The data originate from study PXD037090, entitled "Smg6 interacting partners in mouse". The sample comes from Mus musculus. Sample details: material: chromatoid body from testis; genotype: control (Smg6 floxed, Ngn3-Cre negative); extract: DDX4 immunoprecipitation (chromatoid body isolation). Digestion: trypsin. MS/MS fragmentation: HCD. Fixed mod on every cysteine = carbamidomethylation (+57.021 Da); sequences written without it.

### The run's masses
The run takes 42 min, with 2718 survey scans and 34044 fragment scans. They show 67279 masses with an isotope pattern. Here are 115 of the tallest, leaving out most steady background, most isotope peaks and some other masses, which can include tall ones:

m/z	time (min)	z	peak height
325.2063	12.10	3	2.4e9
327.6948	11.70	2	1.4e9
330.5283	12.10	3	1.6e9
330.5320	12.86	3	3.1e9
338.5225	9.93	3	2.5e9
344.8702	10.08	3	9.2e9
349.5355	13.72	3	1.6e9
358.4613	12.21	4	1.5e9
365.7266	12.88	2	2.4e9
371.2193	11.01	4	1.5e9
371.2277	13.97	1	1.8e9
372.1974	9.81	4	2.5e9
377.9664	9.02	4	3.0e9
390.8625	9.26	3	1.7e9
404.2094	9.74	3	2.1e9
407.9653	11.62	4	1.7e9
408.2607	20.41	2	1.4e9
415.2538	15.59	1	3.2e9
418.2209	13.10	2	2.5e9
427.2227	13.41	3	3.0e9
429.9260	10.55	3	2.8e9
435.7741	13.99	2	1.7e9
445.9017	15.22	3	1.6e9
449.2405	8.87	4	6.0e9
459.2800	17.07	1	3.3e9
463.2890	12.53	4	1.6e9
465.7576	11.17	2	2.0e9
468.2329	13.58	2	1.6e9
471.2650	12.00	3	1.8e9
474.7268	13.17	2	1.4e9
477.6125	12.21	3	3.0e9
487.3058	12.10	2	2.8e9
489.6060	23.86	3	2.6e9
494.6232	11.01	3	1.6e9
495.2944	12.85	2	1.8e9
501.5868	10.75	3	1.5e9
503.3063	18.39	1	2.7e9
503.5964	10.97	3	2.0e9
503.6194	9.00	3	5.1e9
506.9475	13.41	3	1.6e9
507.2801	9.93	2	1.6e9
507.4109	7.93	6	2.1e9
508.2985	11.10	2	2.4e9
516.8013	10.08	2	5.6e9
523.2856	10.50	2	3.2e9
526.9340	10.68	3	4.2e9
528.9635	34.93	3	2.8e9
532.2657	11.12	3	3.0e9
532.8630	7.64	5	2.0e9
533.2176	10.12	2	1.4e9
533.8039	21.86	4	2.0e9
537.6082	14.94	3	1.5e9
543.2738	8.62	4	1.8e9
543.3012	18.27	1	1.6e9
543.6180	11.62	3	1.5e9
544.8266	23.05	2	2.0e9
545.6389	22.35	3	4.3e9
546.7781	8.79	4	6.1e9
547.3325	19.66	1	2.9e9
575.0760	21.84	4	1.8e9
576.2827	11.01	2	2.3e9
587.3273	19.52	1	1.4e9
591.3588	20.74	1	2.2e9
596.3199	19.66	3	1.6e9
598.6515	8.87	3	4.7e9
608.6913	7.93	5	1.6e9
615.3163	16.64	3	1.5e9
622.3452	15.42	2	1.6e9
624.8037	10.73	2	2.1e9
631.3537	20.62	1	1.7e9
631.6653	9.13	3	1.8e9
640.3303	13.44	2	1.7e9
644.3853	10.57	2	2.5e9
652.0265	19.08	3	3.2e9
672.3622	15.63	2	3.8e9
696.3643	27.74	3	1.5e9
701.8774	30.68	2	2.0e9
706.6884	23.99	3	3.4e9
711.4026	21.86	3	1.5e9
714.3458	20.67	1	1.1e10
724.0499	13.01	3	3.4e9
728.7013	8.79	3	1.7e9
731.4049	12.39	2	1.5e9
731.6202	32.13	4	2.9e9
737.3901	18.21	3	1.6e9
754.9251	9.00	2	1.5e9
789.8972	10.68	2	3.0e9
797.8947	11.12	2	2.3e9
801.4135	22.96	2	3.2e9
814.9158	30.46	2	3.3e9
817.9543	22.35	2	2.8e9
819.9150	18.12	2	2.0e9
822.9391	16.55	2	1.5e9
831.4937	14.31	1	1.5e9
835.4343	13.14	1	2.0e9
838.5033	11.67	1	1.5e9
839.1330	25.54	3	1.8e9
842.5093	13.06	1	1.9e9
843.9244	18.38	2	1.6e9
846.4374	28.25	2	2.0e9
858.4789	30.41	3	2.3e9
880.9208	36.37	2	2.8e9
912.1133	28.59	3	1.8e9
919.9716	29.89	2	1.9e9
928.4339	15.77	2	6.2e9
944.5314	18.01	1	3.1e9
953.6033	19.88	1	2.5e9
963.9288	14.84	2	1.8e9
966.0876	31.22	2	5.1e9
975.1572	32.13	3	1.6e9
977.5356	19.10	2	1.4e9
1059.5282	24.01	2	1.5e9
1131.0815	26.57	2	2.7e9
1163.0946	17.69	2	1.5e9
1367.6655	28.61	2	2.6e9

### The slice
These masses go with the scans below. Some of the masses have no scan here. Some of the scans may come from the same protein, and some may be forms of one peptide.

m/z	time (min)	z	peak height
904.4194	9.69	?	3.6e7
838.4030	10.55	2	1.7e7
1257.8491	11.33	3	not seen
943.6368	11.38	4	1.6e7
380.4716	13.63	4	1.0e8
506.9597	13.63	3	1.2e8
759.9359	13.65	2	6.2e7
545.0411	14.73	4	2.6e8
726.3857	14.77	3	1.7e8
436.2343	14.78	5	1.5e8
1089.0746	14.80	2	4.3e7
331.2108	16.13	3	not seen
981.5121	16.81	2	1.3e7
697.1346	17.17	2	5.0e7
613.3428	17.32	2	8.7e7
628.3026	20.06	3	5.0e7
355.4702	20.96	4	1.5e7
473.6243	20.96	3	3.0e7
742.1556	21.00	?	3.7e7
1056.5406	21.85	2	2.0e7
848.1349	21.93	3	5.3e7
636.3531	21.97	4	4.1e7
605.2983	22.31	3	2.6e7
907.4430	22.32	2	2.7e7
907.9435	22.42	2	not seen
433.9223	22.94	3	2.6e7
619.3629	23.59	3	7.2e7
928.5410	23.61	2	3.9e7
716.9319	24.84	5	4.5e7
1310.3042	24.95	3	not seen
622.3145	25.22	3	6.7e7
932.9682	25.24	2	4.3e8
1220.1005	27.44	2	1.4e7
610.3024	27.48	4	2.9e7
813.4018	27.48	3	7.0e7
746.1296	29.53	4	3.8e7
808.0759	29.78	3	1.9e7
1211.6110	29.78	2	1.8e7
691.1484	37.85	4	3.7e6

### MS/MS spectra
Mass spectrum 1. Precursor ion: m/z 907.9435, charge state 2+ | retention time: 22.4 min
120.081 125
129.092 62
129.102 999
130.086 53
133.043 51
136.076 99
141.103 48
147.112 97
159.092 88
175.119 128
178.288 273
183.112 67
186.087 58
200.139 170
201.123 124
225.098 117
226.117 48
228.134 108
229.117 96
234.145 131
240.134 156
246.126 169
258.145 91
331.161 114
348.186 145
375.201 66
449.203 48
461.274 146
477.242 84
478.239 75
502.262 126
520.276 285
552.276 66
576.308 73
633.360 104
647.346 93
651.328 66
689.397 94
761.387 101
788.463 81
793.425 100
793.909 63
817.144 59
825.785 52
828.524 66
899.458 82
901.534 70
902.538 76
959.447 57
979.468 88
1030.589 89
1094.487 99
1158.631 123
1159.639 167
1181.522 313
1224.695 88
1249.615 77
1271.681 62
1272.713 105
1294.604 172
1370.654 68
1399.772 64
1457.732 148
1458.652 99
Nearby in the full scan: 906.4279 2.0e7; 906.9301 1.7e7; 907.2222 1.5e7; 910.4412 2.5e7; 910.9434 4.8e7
Identified fragments: 147.11 = y1 | 234.15 = y2 | 348.19 = y3 | 461.27 = y4 | 647.35 = y5 | 761.39 = y6 | 979.47 = y8 | 1094.49 = y9 | 1181.52 = y10 | 1294.60 = y11 | 229.12 = b2 | 520.28 = b4 | 633.36 = b5 | 129.10 = y1-H2O | 130.09 = y1-NH3 | 331.16 = y3-NH3 | 502.26 = b4-H2O | 201.12 = a2 | 136.08 = Y immonium | 159.09 = W immonium
Matches:
1. VEKYISDSMNWLNSK picked at isotope +1 - confident
Protein: Heat shock 70 kDa protein 4L (Hspa4l, P48722)

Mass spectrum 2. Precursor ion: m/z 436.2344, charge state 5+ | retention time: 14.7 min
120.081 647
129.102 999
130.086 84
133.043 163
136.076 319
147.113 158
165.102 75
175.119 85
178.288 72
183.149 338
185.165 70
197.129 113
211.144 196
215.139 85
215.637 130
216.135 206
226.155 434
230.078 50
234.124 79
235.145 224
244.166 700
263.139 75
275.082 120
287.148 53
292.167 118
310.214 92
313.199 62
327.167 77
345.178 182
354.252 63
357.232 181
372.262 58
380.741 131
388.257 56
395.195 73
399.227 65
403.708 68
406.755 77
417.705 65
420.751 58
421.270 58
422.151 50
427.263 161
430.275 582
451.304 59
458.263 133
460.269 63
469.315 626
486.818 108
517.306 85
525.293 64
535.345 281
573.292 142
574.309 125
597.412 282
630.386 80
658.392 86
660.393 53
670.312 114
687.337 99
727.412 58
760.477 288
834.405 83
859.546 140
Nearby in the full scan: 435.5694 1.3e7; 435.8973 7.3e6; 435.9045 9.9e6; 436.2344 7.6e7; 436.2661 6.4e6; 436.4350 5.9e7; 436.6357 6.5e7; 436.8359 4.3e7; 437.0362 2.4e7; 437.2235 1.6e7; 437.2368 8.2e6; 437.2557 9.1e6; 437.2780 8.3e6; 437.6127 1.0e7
Identified fragments: 147.11 = y1 | 244.17 = y2 | 372.26 = y3 | 469.32 = y4 | 597.41 = y5 | 760.48 = y6 | 380.74 = y6^2 | 859.55 = y7 | 430.28 = y7^2 | 486.82 = y8^2 | 535.35 = y9^2 | 357.23 = y9^3 | 216.14 = b2 | 345.18 = b3 | 458.26 = b4 | 573.29 = b5 | 287.15 = b5^2 | 687.34 = b6 | 834.41 = b7 | 417.71 = b7^2 | 129.10 = y1-H2O | 130.09 = y1-NH3 | 226.16 = y2-H2O | 354.25 = y3-H2O | 451.30 = y4-H2O | 327.17 = b3-H2O | 670.31 = b6-NH3 | 183.15 = int. PI-CO | 211.14 = int. PI | 230.08 = int. DN | 235.15 = int. VY-CO | 263.14 = int. VY | 275.08 = int. CN | 292.17 = int. YK | 310.21 = int. PIV | 422.15 = int. NFC | 120.08 = F immonium | 133.04 = C(cam) immonium | 136.08 = Y immonium
Matches:
1. SKELDNFCNPIVYKPKPK - confident
Protein: Heat shock 70 kDa protein 4L (Hspa4l, P48722)

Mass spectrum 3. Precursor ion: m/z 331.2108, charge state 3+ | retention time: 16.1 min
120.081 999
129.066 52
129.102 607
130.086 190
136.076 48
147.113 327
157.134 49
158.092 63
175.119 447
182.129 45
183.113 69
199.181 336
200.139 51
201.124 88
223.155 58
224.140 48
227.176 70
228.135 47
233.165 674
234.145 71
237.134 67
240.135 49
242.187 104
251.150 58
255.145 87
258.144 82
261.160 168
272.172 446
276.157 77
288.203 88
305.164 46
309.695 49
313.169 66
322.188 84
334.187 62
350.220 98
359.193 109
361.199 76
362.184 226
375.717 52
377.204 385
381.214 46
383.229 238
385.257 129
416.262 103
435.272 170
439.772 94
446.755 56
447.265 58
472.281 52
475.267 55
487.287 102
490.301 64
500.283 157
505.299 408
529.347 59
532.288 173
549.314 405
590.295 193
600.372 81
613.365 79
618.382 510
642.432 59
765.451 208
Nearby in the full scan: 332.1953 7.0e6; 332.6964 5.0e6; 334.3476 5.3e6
Identified fragments: 147.11 = y1 | 276.16 = y2 | 377.20 = y3 | 505.30 = y4 | 618.38 = y5 | 309.70 = y5^2 | 765.45 = y6 | 383.23 = y6^2 | 439.77 = y7^2 | 227.18 = b2 | 129.10 = y1-H2O | 130.09 = y1-NH3 | 258.14 = y2-H2O | 359.19 = y3-H2O | 487.29 = y4-H2O | 600.37 = y5-H2O | 199.18 = a2 | 233.17 = int. LF-CO | 242.19 = int. LK | 261.16 = int. LF | 472.28 = int. LKTE | 490.30 = int. FLKT | 120.08 = F immonium
Matches:
1. LLFLKTEK - confident
Protein: Ribosomal L1 domain-containing protein 1 (Rsl1d1, Q8BVY0)

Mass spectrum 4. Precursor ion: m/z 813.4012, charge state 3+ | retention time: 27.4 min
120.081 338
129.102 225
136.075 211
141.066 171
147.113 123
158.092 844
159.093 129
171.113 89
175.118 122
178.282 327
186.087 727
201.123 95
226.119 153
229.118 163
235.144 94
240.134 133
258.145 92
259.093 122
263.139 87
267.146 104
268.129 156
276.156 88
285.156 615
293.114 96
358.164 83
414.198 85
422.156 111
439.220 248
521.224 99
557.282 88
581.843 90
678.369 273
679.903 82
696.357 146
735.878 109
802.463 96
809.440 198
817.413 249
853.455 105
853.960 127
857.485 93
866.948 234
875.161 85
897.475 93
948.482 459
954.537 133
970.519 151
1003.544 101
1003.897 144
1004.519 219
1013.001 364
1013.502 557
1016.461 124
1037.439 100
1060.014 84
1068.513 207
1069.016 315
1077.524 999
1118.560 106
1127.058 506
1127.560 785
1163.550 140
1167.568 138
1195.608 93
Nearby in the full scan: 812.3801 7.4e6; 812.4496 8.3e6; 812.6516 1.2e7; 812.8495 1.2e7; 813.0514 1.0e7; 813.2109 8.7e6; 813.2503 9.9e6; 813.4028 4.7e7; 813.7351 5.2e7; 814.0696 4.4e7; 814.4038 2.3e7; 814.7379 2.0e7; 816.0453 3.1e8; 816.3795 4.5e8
Identified fragments: 147.11 = y1 | 276.16 = y2 | 439.22 = y3 | 696.36 = y6 | 809.44 = y7 | 678.37 = y11^2 | 735.88 = y12^2 | 817.41 = y13^2 | 866.95 = y14^2 | 948.48 = y15^2 | 1013.00 = y16^2 | 1077.52 = y17^2 | 1127.06 = y18^2 | 186.09 = b2 | 285.16 = b3 | 414.20 = b4 | 129.10 = y1-H2O | 258.15 = y2-H2O | 1068.51 = y17-H2O^2 | 1069.02 = y17-NH3^2 | 267.15 = b3-H2O | 268.13 = b3-NH3 | 158.09 = a2 | 171.11 = int. AV | 201.12 = int. TV | 229.12 = int. VE | 235.14 = int. YV-CO | 259.09 = int. EE | 263.14 = int. YV | 293.11 = int. EY | 358.16 = int. VEE | 422.16 = int. EEY | 521.22 = int. VEEY | 120.08 = F immonium | 136.08 = Y immonium | 1013.50 = y16^2+i | 1127.56 = y18^2+i
Matches:
1. NAVEEYVYDFRDKLGTVYEK - confident
Protein: Heat shock 70 kDa protein 4L (Hspa4l, P48722)

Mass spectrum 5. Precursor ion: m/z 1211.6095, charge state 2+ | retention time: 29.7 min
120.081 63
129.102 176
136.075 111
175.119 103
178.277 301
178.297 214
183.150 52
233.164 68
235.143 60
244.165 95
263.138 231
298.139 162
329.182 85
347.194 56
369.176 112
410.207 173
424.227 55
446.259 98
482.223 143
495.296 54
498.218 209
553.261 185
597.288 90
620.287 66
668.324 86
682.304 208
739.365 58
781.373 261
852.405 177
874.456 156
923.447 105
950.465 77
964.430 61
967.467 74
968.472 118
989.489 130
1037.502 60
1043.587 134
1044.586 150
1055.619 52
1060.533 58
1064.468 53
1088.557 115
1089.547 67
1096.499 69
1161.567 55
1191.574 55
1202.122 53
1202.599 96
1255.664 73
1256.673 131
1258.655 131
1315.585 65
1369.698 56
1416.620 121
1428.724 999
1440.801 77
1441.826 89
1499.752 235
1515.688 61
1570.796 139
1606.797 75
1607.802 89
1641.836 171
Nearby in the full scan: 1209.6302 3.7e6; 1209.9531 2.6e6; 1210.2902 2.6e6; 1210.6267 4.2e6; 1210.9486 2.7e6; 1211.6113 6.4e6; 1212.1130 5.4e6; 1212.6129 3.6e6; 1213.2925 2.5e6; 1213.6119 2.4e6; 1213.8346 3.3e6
Identified fragments: 175.12 = y1 | 1060.53 = y10 | 1161.57 = y11 | 1428.72 = y14 | 1499.75 = y15 | 1570.80 = y16 | 1641.84 = y17 | 482.22 = b5 | 553.26 = b6 | 682.30 = b7 | 781.37 = b8 | 852.41 = b9 | 923.45 = b10 | 1202.60 = p-H2O^2 | 298.14 = int. PAE | 369.18 = int. APAE | 498.22 = int. PAEAE | 597.29 = int. PAEAEV
Matches:
1. [+42.0106]-AAPAEAEVAAAPGLTEAAEAAELTR - probable
Protein: Dynein axonemal assembly factor 5 (Dnaaf5, B9EJR8)

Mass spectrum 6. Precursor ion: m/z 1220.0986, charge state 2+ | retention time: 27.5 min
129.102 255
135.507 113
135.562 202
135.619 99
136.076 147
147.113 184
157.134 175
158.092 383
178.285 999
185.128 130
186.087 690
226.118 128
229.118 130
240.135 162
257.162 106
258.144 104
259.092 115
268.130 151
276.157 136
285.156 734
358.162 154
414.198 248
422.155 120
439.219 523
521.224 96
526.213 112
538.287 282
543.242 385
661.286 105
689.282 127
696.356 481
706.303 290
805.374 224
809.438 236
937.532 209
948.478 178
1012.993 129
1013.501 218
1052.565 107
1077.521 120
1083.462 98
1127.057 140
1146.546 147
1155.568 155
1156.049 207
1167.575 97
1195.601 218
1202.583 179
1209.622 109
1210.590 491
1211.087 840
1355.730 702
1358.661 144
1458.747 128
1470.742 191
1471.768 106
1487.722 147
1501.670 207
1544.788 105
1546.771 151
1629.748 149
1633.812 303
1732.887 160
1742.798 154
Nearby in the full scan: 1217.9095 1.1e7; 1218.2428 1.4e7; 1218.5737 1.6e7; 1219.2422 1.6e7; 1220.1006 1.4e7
Identified fragments: 147.11 = y1 | 276.16 = y2 | 439.22 = y3 | 538.29 = y4 | 696.36 = y6 | 809.44 = y7 | 937.53 = y8 | 1052.57 = y9 | 1355.73 = y11 | 1470.74 = y12 | 1633.81 = y13 | 1732.89 = y14 | 948.48 = y15^2 | 1012.99 = y16^2 | 1077.52 = y17^2 | 1127.06 = y18^2 | 186.09 = b2 | 285.16 = b3 | 414.20 = b4 | 543.24 = b5 | 706.30 = b6 | 805.37 = b7 | 1083.46 = b9 | 1501.67 = b12 | 1629.75 = b13 | 1146.55 = b19^2 | 129.10 = y1-H2O | 258.14 = y2-H2O | 268.13 = b3-NH3 | 526.21 = b5-NH3 | 689.28 = b6-NH3 | 158.09 = a2 | 257.16 = a3 | 1210.59 = p-H2O^2 | 1211.09 = p-NH3^2 | 229.12 = int. VE | 259.09 = int. EE | 358.16 = int. VEE | 422.16 = int. EEY | 521.22 = int. VEEY | 136.08 = Y immonium | 1013.50 = y16^2+i
Matches:
1. NAVEEYVYDFRDKLGTVYEK picked at isotope +1 - confident
Protein: Heat shock 70 kDa protein 4L (Hspa4l, P48722)

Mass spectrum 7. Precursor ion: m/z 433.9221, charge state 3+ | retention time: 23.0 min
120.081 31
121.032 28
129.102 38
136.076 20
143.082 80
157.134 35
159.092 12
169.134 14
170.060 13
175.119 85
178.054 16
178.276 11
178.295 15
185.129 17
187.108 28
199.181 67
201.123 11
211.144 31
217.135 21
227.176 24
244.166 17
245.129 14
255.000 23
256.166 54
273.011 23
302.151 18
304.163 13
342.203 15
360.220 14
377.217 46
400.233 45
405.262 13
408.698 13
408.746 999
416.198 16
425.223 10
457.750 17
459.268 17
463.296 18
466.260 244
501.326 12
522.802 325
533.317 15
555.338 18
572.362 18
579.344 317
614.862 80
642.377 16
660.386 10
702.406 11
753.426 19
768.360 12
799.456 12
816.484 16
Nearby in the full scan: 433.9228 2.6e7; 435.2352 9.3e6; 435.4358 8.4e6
Identified fragments: 175.12 = y1 | 501.33 = y4 | 572.36 = y5 | 360.22 = y6^2 | 816.48 = y7 | 408.75 = y7^2 | 466.26 = y8^2 | 522.80 = y9^2 | 579.34 = y10^2 | 614.86 = y11^2 | 143.08 = b2 | 256.17 = b3 | 555.34 = y5-NH3 | 702.41 = y6-NH3 | 799.46 = y7-NH3 | 400.23 = y7-NH3^2 | 457.75 = y8-NH3^2 | 157.13 = int. AL-CO | 185.13 = int. AL | 199.18 = int. LL-CO | 217.14 = int. PF-CO | 227.18 = int. LL | 245.13 = int. PF | 342.20 = int. LLD | 642.38 = int. PFAAVR | 120.08 = F immonium
Matches:
1. AALLDPFAAVRR - confident
Protein: Dynein axonemal assembly factor 5 (Dnaaf5, B9EJR8)

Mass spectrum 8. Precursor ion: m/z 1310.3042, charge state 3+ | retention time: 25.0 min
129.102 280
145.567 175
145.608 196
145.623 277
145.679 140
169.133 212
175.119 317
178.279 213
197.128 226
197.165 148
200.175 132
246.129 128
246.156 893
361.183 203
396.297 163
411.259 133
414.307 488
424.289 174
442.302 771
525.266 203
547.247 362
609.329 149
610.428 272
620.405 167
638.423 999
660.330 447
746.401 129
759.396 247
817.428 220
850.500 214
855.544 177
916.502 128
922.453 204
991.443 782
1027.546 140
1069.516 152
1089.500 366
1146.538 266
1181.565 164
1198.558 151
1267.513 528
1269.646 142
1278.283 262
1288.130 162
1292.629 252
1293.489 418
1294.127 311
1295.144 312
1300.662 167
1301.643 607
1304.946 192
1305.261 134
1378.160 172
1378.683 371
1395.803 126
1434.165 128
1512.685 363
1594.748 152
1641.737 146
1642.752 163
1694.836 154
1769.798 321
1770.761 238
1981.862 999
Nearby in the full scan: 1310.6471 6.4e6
Identified fragments: 175.12 = y1 | 609.33 = y5 | 746.40 = y6 | 817.43 = y7 | 916.50 = y8 | 1300.66 = y11 | 1027.55 = y17^2 | 1294.13 = y22^2 | 1378.16 = y24^2 | 525.27 = b5-NH3
Matches:
1. QSVNISLSGCQPAPEGYSPTLQWQQQQVAHFSTVR - probable
Protein: Gem-associated protein 2 (Gemin2, Q9CQQ4)

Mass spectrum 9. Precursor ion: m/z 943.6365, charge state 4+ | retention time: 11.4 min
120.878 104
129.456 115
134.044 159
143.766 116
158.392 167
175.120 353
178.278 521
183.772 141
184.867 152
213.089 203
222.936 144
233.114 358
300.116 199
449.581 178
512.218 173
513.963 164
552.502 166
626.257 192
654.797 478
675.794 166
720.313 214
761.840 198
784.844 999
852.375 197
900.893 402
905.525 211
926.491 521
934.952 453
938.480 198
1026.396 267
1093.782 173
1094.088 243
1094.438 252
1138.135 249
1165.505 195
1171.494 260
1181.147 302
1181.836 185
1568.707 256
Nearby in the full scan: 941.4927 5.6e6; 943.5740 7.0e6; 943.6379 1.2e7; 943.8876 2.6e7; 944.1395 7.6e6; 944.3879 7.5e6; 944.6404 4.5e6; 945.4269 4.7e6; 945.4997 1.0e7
Identified fragments: 134.04 = y1 | 233.11 = y2 | 852.38 = y16^2 | 900.89 = y17^2 | 1165.51 = y22^2 | 512.22 = b5 | 626.26 = b6 | 1026.40 = b10 | 1093.78 = b33^3
Matches:
1. TGSEHNGPMDGQSGSETSPDPPKGSSQHTDSGEMEVD - probable
Protein: Heat shock 70 kDa protein 4L (Hspa4l, P48722)

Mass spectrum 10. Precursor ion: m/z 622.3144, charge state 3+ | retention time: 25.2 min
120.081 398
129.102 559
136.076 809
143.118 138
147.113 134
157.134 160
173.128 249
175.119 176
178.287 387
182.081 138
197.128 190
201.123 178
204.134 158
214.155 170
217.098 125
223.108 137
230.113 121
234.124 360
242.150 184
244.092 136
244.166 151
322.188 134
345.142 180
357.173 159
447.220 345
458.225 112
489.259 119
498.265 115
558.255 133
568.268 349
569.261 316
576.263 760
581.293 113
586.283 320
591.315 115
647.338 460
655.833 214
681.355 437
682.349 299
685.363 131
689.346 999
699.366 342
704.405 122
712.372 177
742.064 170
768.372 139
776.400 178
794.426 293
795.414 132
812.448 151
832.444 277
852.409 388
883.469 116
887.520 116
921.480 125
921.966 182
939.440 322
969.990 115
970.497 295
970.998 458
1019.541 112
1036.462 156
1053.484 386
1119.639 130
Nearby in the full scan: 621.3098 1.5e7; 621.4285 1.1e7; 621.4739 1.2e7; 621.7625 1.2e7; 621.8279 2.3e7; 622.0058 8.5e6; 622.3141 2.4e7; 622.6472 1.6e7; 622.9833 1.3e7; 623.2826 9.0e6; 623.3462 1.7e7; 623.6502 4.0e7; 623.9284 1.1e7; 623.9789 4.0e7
Identified fragments: 147.11 = y1 | 204.13 = y2 | 447.22 = y4 | 576.26 = y5 | 689.35 = y6 | 852.41 = y7 | 939.44 = y8 | 1053.48 = y9 | 242.15 = b2 | 586.28 = b5 | 699.37 = b6 | 812.45 = b7 | 129.10 = y1-H2O | 558.26 = y5-H2O | 1036.46 = y9-NH3 | 568.27 = b5-H2O | 569.26 = b5-NH3 | 681.36 = b6-H2O | 214.16 = a2 | 230.11 = int. TQ | 244.09 = int. QD | 345.14 = int. TQD | 458.23 = int. LTQD | 136.08 = Y immonium
Matches:
1. QLTQDLLNSYIENEGK - confident
Protein: Heat shock 70 kDa protein 4L (Hspa4l, P48722)

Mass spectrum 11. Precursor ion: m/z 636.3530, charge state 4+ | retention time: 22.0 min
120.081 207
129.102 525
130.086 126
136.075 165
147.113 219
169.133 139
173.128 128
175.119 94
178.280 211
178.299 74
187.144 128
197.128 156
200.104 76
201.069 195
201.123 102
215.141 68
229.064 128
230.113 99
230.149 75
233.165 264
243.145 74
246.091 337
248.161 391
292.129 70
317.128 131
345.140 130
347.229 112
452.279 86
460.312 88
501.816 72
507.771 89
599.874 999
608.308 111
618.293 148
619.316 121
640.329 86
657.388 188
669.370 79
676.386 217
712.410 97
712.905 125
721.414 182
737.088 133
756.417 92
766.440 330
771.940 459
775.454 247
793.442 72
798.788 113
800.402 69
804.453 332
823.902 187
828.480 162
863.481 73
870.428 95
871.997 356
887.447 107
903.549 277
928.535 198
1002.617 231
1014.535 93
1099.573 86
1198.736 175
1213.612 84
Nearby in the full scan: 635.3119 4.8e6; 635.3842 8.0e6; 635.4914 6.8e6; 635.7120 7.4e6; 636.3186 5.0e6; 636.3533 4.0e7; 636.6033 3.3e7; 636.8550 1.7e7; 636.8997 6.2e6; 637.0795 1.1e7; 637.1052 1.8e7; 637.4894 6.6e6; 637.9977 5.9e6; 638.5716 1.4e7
Identified fragments: 147.11 = y1 | 248.16 = y2 | 347.23 = y3 | 460.31 = y4 | 676.39 = y6 | 775.45 = y7 | 903.55 = y8 | 452.28 = y8^2 | 1002.62 = y9 | 501.82 = y9^2 | 1198.74 = y11 | 599.87 = y11^2 | 657.39 = y12^2 | 721.41 = y13^2 | 771.94 = y14^2 | 828.48 = y15^2 | 872.00 = y16^2 | 928.54 = y17^2 | 766.44 = y21^3 | 804.45 = y22^3 | 246.09 = b2 | 317.13 = b3 | 800.40 = b7 | 887.45 = b8 | 129.10 = y1-H2O | 130.09 = y1-NH3 | 230.15 = y2-H2O | 712.41 = y13-H2O^2 | 712.91 = y13-NH3^2 | 863.48 = y16-NH3^2 | 229.06 = b2-NH3 | 169.13 = int. PV-CO | 173.13 = int. LS-CO | 187.14 = int. LT-CO | 197.13 = int. PV | 200.10 = int. AQ | 201.12 = int. LS | 215.14 = int. LT | 230.11 = int. TQ | 243.15 = int. NK | 345.14 = int. TQD
Matches:
1. MNAQNKLSLTQDPVVKVSEIVTK - confident
Protein: Heat shock 70 kDa protein 4L (Hspa4l, P48722)

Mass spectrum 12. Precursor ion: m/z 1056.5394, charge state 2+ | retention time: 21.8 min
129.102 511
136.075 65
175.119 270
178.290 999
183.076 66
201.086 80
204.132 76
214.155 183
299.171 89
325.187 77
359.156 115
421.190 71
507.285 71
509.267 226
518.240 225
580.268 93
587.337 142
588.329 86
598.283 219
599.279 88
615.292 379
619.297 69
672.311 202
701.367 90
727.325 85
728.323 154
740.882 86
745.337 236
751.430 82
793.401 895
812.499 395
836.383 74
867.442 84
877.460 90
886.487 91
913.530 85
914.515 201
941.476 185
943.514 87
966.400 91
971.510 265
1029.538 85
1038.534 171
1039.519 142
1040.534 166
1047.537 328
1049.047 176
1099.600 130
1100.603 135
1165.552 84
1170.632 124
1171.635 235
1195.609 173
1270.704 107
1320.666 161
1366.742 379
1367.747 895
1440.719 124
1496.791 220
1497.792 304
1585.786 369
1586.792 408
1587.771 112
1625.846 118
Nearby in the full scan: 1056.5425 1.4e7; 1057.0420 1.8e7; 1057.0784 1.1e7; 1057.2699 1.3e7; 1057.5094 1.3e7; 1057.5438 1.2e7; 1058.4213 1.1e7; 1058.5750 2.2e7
Identified fragments: 204.13 = y2 | 421.19 = y4 | 518.24 = y5 | 615.29 = y6 | 672.31 = y7 | 966.40 = y9 | 1585.79 = y15 | 793.40 = y15^2 | 299.17 = b3 | 1497.79 = b14 | 129.10 = y1-H2O | 509.27 = b5-H2O | 740.88 = b14-NH3^2 | 214.16 = a2 | 1047.54 = p-H2O^2 | 136.08 = Y immonium | 1586.79 = y15+i
Matches:
1. QIGIDPPRGVLMYGPPGCGK - probable
Protein: 26S proteasome regulatory subunit 6B (Psmc4, P54775)

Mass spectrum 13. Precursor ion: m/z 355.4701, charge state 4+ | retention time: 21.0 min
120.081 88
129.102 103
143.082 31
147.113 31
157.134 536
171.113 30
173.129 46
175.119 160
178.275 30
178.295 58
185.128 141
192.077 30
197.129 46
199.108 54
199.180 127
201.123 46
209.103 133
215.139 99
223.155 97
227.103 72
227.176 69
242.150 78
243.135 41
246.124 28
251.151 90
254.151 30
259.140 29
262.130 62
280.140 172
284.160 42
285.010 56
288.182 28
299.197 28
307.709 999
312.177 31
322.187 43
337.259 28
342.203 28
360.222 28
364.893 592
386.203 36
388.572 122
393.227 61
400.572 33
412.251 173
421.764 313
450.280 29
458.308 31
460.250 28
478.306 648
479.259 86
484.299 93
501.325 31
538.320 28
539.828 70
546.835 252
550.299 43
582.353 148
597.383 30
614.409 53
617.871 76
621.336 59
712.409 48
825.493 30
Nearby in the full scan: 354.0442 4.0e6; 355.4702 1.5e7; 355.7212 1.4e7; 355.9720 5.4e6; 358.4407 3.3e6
Identified fragments: 175.12 = y1 | 501.33 = y4 | 614.41 = y5 | 307.71 = y5^2 | 421.76 = y7^2 | 478.31 = y8^2 | 546.84 = y9^2 | 364.89 = y9^3 | 582.35 = y10^2 | 388.57 = y10^3 | 617.87 = y11^2 | 412.25 = y11^3 | 185.13 = b2 | 484.30 = y4-NH3 | 597.38 = y5-NH3 | 299.20 = y5-NH3^2 | 712.41 = y6-NH3 | 825.49 = y7-NH3 | 538.32 = y9-NH3^2 | 157.13 = a2 | 143.08 = int. AA | 171.11 = int. LG | 199.18 = int. LL-CO | 209.10 = int. AH | 223.16 = int. HL-CO | 227.18 = int. LL | 251.15 = int. HL | 280.14 = int. AAH | 322.19 = int. AHL | 342.20 = int. LLD | 393.23 = int. LAAH | 479.26 = int. HLLD
Matches:
1. ALAAHLLDLGLRR - confident
Protein: Dynein axonemal assembly factor 5 (Dnaaf5, B9EJR8)

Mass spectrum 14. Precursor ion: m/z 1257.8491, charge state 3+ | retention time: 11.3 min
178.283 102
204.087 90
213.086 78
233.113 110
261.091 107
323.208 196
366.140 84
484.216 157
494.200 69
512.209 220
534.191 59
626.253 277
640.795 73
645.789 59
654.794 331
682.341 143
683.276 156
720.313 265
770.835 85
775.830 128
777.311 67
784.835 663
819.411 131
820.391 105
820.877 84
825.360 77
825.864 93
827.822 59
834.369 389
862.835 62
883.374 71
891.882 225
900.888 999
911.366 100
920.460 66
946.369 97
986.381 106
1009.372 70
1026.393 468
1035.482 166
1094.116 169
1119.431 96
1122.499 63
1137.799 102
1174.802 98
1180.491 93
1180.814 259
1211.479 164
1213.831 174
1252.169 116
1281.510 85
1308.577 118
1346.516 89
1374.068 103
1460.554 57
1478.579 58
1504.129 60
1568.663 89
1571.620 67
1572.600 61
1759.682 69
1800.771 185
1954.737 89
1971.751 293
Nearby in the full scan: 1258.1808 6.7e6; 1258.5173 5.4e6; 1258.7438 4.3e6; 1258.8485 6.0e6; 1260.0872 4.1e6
The same neutral mass as scan 9, in a different charge state and at about the same time. Shared peaks include that scan's b5, b6, b10, y2 and y17^2.
Identified fragments: 233.11 = y2 | 1119.43 = y10 | 1478.58 = y14 | 1800.77 = y17 | 900.89 = y17^2 | 512.21 = b5 | 626.25 = b6 | 683.28 = b7 | 911.37 = b9 | 1026.39 = b10 | 1211.48 = b12 | 1759.68 = b18 | 1971.75 = b20 | 986.38 = b20^2 | 1460.55 = y14-H2O | 891.88 = y17-H2O^2 | 494.20 = b5-H2O | 1009.37 = b10-NH3 | 827.82 = b17-H2O^2 | 1954.74 = b20-NH3 | 484.22 = a5 | 883.37 = a9 | 1252.17 = p-NH3^3 | 213.09 = int. PD | 261.09 = int. EM | 323.21 = int. PPK
Matches:
1. TGSEHNGPMDGQSGSETSPDPPKGSSQHTDSGEMEVD - probable
Protein: Heat shock 70 kDa protein 4L (Hspa4l, P48722)

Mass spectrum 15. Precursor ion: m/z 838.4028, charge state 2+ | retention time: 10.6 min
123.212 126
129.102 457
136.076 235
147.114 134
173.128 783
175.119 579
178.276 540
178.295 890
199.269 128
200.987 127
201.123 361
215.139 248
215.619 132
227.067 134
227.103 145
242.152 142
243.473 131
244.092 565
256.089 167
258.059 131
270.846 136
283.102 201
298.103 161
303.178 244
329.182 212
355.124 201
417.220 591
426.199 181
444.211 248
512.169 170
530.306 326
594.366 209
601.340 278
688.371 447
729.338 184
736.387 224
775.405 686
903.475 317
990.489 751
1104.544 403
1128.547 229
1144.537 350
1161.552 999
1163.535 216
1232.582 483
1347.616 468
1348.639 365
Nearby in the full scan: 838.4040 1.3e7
Identified fragments: 175.12 = y1 | 303.18 = y2 | 417.22 = y3 | 530.31 = y4 | 601.34 = y5 | 688.37 = y6 | 775.41 = y7 | 903.48 = y8 | 990.49 = y9 | 1104.54 = y10 | 1161.55 = y11 | 1232.58 = y12 | 1347.62 = y13 | 201.12 = b2 | 329.18 = b3 | 444.21 = b4 | 1144.54 = y11-NH3 | 729.34 = y14-H2O^2 | 426.20 = b4-H2O | 173.13 = a2 | 244.09 = int. QD
Matches:
1. SLQDAGNSQSSALNQR - confident
Protein: Uncharacterized protein CXorf49 homolog (Q9D454)

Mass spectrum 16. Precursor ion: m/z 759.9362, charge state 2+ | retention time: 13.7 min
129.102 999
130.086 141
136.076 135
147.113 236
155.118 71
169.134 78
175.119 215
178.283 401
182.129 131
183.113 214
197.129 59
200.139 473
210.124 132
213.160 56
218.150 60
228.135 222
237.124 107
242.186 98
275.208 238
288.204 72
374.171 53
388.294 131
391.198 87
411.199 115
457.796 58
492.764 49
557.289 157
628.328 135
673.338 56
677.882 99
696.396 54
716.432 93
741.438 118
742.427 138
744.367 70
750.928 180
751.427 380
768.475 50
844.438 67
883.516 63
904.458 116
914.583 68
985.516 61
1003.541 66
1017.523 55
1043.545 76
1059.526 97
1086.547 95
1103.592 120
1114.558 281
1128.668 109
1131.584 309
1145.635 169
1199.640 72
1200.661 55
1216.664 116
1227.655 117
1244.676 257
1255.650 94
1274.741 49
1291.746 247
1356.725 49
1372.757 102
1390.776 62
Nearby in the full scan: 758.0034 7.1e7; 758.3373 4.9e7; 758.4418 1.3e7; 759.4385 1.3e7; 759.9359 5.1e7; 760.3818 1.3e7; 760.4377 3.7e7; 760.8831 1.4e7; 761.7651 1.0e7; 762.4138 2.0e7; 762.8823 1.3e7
Identified fragments: 147.11 = y1 | 275.21 = y2 | 388.29 = y3 | 914.58 = y7 | 457.80 = y7^2 | 1128.67 = y9 | 1291.75 = y10 | 228.14 = b2 | 391.20 = b3 | 1131.58 = b9 | 1244.68 = b10 | 1372.76 = b11 | 129.10 = y1-H2O | 130.09 = y1-NH3 | 210.12 = b2-H2O | 374.17 = b3-NH3 | 744.37 = b6-NH3 | 985.52 = b8-NH3 | 492.76 = b8-H2O^2 | 1114.56 = b9-NH3 | 557.29 = b9-H2O^2 | 1227.66 = b10-NH3 | 677.88 = b11-H2O^2 | 200.14 = a2 | 1103.59 = a9 | 1216.66 = a10 | 750.93 = p-H2O^2 | 751.43 = p-NH3^2 | 242.19 = int. LK | 136.08 = Y immonium
Matches:
1. QVYVDRLQELKK - confident
Protein: Heat shock 70 kDa protein 4L (Hspa4l, P48722)

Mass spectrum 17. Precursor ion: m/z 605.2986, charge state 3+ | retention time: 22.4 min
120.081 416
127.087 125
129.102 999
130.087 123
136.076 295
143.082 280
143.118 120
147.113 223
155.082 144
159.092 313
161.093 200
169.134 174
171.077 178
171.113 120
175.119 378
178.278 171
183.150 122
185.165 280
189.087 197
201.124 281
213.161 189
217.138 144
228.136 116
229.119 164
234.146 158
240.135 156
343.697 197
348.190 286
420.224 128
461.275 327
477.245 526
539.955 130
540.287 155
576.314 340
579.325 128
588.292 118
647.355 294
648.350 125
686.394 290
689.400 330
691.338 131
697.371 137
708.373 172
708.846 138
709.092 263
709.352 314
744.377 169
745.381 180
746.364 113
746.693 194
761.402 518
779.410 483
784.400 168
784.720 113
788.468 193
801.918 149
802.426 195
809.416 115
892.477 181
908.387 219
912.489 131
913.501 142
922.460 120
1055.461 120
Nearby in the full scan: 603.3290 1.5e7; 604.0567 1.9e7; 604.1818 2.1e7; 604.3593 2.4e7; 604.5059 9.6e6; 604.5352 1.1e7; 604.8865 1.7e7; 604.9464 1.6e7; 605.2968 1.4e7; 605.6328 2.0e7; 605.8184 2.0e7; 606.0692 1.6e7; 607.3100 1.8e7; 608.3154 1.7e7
Identified fragments: 147.11 = y1 | 234.15 = y2 | 348.19 = y3 | 461.28 = y4 | 647.36 = y5 | 761.40 = y6 | 229.12 = b2 | 922.46 = b8 | 129.10 = y1-H2O | 130.09 = y1-NH3 | 744.38 = y6-NH3 | 201.12 = a2 | 136.08 = Y immonium | 159.09 = W immonium
Matches:
1. VEKYISDSMNWLNSK - confident
Protein: Heat shock 70 kDa protein 4L (Hspa4l, P48722)

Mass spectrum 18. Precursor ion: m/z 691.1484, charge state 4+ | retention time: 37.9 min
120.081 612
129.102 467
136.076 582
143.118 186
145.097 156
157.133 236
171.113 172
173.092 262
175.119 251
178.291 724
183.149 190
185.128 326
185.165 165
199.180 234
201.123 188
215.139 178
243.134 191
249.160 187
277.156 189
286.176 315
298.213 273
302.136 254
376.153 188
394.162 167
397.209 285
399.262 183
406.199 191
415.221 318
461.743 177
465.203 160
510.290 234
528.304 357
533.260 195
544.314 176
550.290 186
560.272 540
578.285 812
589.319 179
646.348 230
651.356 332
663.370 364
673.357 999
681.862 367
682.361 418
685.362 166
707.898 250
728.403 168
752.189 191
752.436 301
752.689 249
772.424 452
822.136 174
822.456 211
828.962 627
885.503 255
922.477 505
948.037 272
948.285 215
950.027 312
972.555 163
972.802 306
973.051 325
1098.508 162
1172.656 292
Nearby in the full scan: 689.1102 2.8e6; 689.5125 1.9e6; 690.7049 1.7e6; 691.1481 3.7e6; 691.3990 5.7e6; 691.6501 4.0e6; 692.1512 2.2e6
Identified fragments: 175.12 = y1 | 922.48 = y8 | 461.74 = y8^2 | 589.32 = y11^2 | 681.86 = y14^2 | 822.14 = y24^3 | 185.13 = b2 | 298.21 = b3 | 673.36 = y14-NH3^2 | 157.13 = a2 | 682.36 = y14^2+i
Matches:
1. LALVQLLHLAVDLGGAALAPHLDDAVR - possible
Protein: Dynein axonemal assembly factor 5 (Dnaaf5, B9EJR8), if the peptide is right

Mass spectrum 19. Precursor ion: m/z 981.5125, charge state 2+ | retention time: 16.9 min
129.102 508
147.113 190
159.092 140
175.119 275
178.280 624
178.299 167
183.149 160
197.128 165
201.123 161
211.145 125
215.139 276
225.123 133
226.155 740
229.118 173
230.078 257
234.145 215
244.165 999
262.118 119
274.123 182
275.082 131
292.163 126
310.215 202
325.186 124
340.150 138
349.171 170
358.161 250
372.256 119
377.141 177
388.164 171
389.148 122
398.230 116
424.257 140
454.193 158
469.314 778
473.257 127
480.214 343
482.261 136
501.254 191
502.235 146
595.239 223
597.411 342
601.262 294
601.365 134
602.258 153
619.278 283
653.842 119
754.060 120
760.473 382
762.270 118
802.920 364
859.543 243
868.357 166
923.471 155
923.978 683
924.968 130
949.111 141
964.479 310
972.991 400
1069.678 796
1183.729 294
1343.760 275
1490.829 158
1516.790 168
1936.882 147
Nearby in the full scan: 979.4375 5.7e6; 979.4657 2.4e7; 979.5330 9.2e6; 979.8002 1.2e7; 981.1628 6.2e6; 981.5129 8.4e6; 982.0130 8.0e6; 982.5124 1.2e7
Against scan 2, the neutral mass is about 215.13 Da lighter. Shared peaks include scan 2's y1, y2, y3, y4, y5, y6 and y7. Moved by the same mass: scan 2's b5 to 358.16 (b3 here), b7 to 619.28 (b5 here).
Identified fragments: 147.11 = y1 | 244.17 = y2 | 372.26 = y3 | 469.31 = y4 | 597.41 = y5 | 760.47 = y6 | 859.54 = y7 | 1069.68 = y9 | 1183.73 = y10 | 1343.76 = y11 | 1490.83 = y12 | 358.16 = b3 | 619.28 = b5 | 129.10 = y1-H2O | 226.16 = y2-H2O | 225.12 = b2-H2O | 340.15 = b3-H2O | 454.19 = b4-H2O | 601.26 = b5-H2O | 762.27 = b6-NH3 | 215.14 = a2 | 972.99 = p-NH3^2 | 183.15 = int. PI-CO | 201.12 = int. LD-CO | 211.15 = int. PI | 229.12 = int. LD | 230.08 = int. DN | 262.12 = int. NF | 275.08 = int. CN | 310.22 = int. PIV | 325.19 = int. NPI | 424.26 = int. NPIV
Matches:
1. ELDNFCNPIVYKPKPK - confident
Protein: Heat shock 70 kDa protein 4L (Hspa4l, P48722)

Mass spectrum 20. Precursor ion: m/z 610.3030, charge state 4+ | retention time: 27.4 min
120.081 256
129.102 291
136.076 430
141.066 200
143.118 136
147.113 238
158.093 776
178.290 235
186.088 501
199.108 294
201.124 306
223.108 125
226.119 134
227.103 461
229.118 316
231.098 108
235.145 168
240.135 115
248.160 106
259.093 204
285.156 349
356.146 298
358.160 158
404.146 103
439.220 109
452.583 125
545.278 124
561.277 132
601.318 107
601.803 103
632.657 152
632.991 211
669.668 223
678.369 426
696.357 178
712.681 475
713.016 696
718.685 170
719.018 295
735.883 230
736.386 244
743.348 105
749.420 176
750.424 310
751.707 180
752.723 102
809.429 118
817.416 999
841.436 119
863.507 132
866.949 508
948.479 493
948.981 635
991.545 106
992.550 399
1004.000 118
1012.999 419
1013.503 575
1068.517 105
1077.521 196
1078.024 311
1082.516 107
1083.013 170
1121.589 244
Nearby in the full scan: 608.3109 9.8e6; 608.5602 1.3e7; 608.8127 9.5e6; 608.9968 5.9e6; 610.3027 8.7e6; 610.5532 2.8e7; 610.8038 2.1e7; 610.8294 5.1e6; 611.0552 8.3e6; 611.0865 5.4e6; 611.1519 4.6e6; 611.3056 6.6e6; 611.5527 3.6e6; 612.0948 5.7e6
The same neutral mass as scan 4, at another charge and at about the same time. Shared peaks include that scan's y6, y11^2, y12^2, y13^2, y14^2, y15^2, y16^2 and y17^2.
Identified fragments: 147.11 = y1 | 439.22 = y3 | 696.36 = y6 | 678.37 = y11^2 | 452.58 = y11^3 | 735.88 = y12^2 | 817.42 = y13^2 | 545.28 = y13^3 | 866.95 = y14^2 | 948.48 = y15^2 | 632.66 = y15^3 | 1013.00 = y16^2 | 1077.52 = y17^2 | 718.69 = y17^3 | 751.71 = y18^3 | 186.09 = b2 | 285.16 = b3 | 129.10 = y1-H2O | 1004.00 = y16-H2O^2 | 1068.52 = y17-H2O^2 | 158.09 = a2 | 201.12 = int. TV | 229.12 = int. VE | 231.10 = int. EE-CO | 259.09 = int. EE | 358.16 = int. VEE | 120.08 = F immonium | 136.08 = Y immonium | 632.99 = y15^3+i | 719.02 = y17^3+i | 736.39 = y12^2+i | 948.98 = y15^2+i | 1013.50 = y16^2+i | 1078.02 = y17^2+i
Matches:
1. NAVEEYVYDFRDKLGTVYEK - confident
Protein: Heat shock 70 kDa protein 4L (Hspa4l, P48722)

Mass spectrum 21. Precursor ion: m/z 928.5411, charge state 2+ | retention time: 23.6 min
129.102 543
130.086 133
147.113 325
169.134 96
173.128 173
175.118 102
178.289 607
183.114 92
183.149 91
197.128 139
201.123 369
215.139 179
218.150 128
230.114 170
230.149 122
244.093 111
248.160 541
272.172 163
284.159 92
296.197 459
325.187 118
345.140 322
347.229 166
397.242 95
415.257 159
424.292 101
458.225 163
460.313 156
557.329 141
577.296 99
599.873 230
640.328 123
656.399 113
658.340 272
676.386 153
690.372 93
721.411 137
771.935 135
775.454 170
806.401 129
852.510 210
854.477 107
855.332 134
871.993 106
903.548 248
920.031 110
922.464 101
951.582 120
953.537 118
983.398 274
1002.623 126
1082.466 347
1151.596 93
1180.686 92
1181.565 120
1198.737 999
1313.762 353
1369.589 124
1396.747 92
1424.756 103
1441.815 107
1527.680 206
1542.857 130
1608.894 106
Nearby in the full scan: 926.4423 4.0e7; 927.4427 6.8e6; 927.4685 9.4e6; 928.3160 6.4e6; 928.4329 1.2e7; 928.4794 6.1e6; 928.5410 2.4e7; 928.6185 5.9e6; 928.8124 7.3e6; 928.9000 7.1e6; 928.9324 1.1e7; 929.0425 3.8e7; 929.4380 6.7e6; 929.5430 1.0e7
Compared with scan 11, this peptide measures about 686.32 Da lighter. Recurring here: that scan's y7, y8, y9, y11, y11^2, y13^2, y14^2 and y16^2.
Identified fragments: 147.11 = y1 | 248.16 = y2 | 347.23 = y3 | 460.31 = y4 | 676.39 = y6 | 775.45 = y7 | 903.55 = y8 | 1002.62 = y9 | 1198.74 = y11 | 599.87 = y11^2 | 1313.76 = y12 | 1441.82 = y13 | 721.41 = y13^2 | 1542.86 = y14 | 771.94 = y14^2 | 871.99 = y16^2 | 201.12 = b2 | 415.26 = b4 | 658.34 = b6 | 854.48 = b8 | 953.54 = b9 | 1180.69 = b11 | 1396.75 = b13 | 1608.89 = b15 | 129.10 = y1-H2O | 130.09 = y1-NH3 | 230.15 = y2-H2O | 183.11 = b2-H2O | 296.20 = b3-H2O | 397.24 = b4-H2O | 640.33 = b6-H2O | 690.37 = b13-NH3^2 | 173.13 = a2 | 920.03 = p-NH3^2 | 169.13 = int. PV-CO | 197.13 = int. PV | 215.14 = int. LT | 230.11 = int. TQ | 244.09 = int. QD | 345.14 = int. TQD | 424.29 = int. PVVK | 458.23 = int. LTQD
Matches:
1. LSLTQDPVVKVSEIVTK - confident
Protein: Heat shock 70 kDa protein 4L (Hspa4l, P48722)

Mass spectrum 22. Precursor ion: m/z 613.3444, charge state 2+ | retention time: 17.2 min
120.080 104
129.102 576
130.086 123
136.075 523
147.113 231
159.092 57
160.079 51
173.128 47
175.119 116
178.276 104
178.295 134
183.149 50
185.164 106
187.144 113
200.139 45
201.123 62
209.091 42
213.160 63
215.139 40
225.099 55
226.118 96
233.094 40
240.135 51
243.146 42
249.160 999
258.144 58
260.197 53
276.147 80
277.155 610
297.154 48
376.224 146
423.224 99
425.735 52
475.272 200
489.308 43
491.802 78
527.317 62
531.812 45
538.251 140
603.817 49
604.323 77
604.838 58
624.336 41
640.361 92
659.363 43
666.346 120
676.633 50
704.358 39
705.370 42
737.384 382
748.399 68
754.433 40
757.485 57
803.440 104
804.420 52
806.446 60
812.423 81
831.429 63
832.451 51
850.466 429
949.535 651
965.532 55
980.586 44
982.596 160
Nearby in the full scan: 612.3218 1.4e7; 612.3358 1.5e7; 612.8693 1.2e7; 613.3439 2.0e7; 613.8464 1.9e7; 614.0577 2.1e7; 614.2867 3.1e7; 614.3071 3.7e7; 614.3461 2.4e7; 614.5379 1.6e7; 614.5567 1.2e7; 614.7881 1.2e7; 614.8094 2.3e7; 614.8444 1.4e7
Identified fragments: 147.11 = y1 | 423.22 = y3 | 538.25 = y4 | 666.35 = y5 | 737.38 = y6 | 850.47 = y7 | 425.74 = y7^2 | 949.54 = y8 | 475.27 = y8^2 | 531.81 = y9^2 | 277.16 = b2 | 376.22 = b3 | 489.31 = b4 | 129.10 = y1-H2O | 130.09 = y1-NH3 | 258.14 = y2-H2O | 832.45 = y7-H2O | 249.16 = a2 | 604.84 = p-NH3^2 | 185.16 = int. IV-CO | 200.14 = int. AK | 213.16 = int. IV | 120.08 = F immonium | 136.08 = Y immonium
Matches:
1. YIVLAKDFEK - confident
Protein: 26S proteasome regulatory subunit 6B (Psmc4, P54775)

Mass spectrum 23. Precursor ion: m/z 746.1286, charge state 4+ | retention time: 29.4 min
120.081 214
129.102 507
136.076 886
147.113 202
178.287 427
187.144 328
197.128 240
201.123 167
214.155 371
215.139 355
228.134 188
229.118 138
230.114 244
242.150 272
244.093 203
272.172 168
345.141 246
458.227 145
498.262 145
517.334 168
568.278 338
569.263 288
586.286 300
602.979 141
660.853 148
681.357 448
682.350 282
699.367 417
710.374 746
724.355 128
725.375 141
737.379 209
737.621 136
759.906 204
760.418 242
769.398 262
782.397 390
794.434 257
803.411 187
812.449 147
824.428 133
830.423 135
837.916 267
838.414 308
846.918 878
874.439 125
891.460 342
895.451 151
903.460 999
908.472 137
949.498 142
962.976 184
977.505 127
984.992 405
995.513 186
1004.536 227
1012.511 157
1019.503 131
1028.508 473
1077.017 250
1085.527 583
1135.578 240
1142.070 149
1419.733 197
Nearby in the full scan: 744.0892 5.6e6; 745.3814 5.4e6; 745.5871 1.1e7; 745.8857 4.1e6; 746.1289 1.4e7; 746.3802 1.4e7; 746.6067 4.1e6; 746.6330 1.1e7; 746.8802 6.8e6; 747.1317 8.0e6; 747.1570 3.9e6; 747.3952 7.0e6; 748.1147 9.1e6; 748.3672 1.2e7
Compared with scan 10, this peptide measures about 1116.56 Da heavier. The peaks in common include that scan's b2, b5, b6, b7 and y1.
Identified fragments: 147.11 = y1 | 517.33 = y4 | 760.42 = y6 | 891.46 = y7 | 1004.54 = y8 | 1135.58 = y9 | 660.85 = y11^2 | 725.38 = y12^2 | 782.40 = y13^2 | 846.92 = y14^2 | 903.46 = y15^2 | 984.99 = y16^2 | 1028.51 = y17^2 | 1085.53 = y18^2 | 1142.07 = y19^2 | 242.15 = b2 | 586.29 = b5 | 699.37 = b6 | 812.45 = b7 | 129.10 = y1-H2O | 874.44 = y7-NH3 | 837.92 = y14-H2O^2 | 1019.50 = y17-H2O^2 | 1077.02 = y18-NH3^2 | 568.28 = b5-H2O | 681.36 = b6-H2O | 794.43 = b7-H2O | 995.51 = b9-H2O | 214.16 = a2 | 187.14 = int. LT-CO | 197.13 = int. LT-H2O | 201.12 = int. DL-CO | 215.14 = int. LT | 228.13 = int. LN | 229.12 = int. DL | 230.11 = int. TQ | 244.09 = int. QD | 345.14 = int. TQD | 458.23 = int. LTQD | 136.08 = Y immonium | 838.41 = y14-H2O^2+i
Matches:
1. QLTQDLLNSYIENEGKMIMQDKLEK - confident
Protein: Heat shock 70 kDa protein 4L (Hspa4l, P48722)

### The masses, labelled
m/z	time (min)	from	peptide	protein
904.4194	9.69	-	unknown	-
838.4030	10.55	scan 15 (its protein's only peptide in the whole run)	SLQDAGNSQSSALNQR	Uncharacterized protein CXorf49 homolog (Q9D454) (rests on one peptide)
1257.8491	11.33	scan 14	TGSEHNGPMDGQSGSETSPDPPKGSSQHTDSGEMEVD	Hspa4l
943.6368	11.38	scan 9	TGSEHNGPMDGQSGSETSPDPPKGSSQHTDSGEMEVD	Hspa4l
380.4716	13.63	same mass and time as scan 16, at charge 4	QVYVDRLQELKK	Hspa4l
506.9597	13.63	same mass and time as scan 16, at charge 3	QVYVDRLQELKK	Hspa4l
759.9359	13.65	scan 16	QVYVDRLQELKK	Hspa4l
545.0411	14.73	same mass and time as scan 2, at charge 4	SKELDNFCNPIVYKPKPK	Hspa4l
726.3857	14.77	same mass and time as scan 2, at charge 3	SKELDNFCNPIVYKPKPK	Hspa4l
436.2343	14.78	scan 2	SKELDNFCNPIVYKPKPK	Hspa4l
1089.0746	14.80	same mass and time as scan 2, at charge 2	SKELDNFCNPIVYKPKPK	Hspa4l
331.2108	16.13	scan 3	LLFLKTEK	Rsl1d1
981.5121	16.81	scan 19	ELDNFCNPIVYKPKPK	Hspa4l
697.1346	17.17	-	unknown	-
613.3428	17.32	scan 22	YIVLAKDFEK	Psmc4
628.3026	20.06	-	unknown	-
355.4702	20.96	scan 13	ALAAHLLDLGLRR	Dnaaf5
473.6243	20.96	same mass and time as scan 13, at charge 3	ALAAHLLDLGLRR	Dnaaf5
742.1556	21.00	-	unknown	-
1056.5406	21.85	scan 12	QIGIDPPRGVLMYGPPGCGK	Psmc4
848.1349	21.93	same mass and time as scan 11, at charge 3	MNAQNKLSLTQDPVVKVSEIVTK	Hspa4l
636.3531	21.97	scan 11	MNAQNKLSLTQDPVVKVSEIVTK	Hspa4l
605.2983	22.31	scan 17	VEKYISDSMNWLNSK	Hspa4l
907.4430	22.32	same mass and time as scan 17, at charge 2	VEKYISDSMNWLNSK	Hspa4l
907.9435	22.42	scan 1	VEKYISDSMNWLNSK picked at isotope +1	Hspa4l
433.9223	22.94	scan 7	AALLDPFAAVRR	Dnaaf5
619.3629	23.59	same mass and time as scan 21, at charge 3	LSLTQDPVVKVSEIVTK	Hspa4l
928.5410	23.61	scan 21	LSLTQDPVVKVSEIVTK	Hspa4l
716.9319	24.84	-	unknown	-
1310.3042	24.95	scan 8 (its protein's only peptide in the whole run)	QSVNISLSGCQPAPEGYSPTLQWQQQQVAHFSTVR	Gemin2 (rests on one peptide)
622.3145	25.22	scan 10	QLTQDLLNSYIENEGK	Hspa4l
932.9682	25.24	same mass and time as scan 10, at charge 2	QLTQDLLNSYIENEGK	Hspa4l
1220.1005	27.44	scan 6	NAVEEYVYDFRDKLGTVYEK picked at isotope +1	Hspa4l
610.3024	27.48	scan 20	NAVEEYVYDFRDKLGTVYEK	Hspa4l
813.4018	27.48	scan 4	NAVEEYVYDFRDKLGTVYEK	Hspa4l
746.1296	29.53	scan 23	QLTQDLLNSYIENEGKMIMQDKLEK	Hspa4l
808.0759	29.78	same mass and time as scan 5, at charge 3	[+42.0106]-AAPAEAEVAAAPGLTEAAEAAELTR	Dnaaf5
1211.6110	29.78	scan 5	[+42.0106]-AAPAEAEVAAAPGLTEAAEAAELTR	Dnaaf5
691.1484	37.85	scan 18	LALVQLLHLAVDLGGAALAPHLDDAVR (uncertain)	Dnaaf5, if the peptide is right

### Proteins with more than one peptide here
- Scans 1, 2, 4, 6, 9, 10, 11, 14, 16, 17, 19, 20, 21 and 23: 10 peptides of Heat shock 70 kDa protein 4L (Hspa4l, P48722). These scans cover residues 591-615, 622-641, 672-683, 737-792 and 802-838 of its 838 residues.
- Scans 5, 7 and 13: 3 peptides of Dynein axonemal assembly factor 5 (Dnaaf5, B9EJR8). These scans cover residues 2-26, 92-104 and 171-182 of its 853 residues. Scan 18 may belong here too.
- Scans 12 and 22: 2 peptides of 26S proteasome regulatory subunit 6B (Psmc4, P54775). These scans cover residues 193-212 and 392-401 of its 418 residues.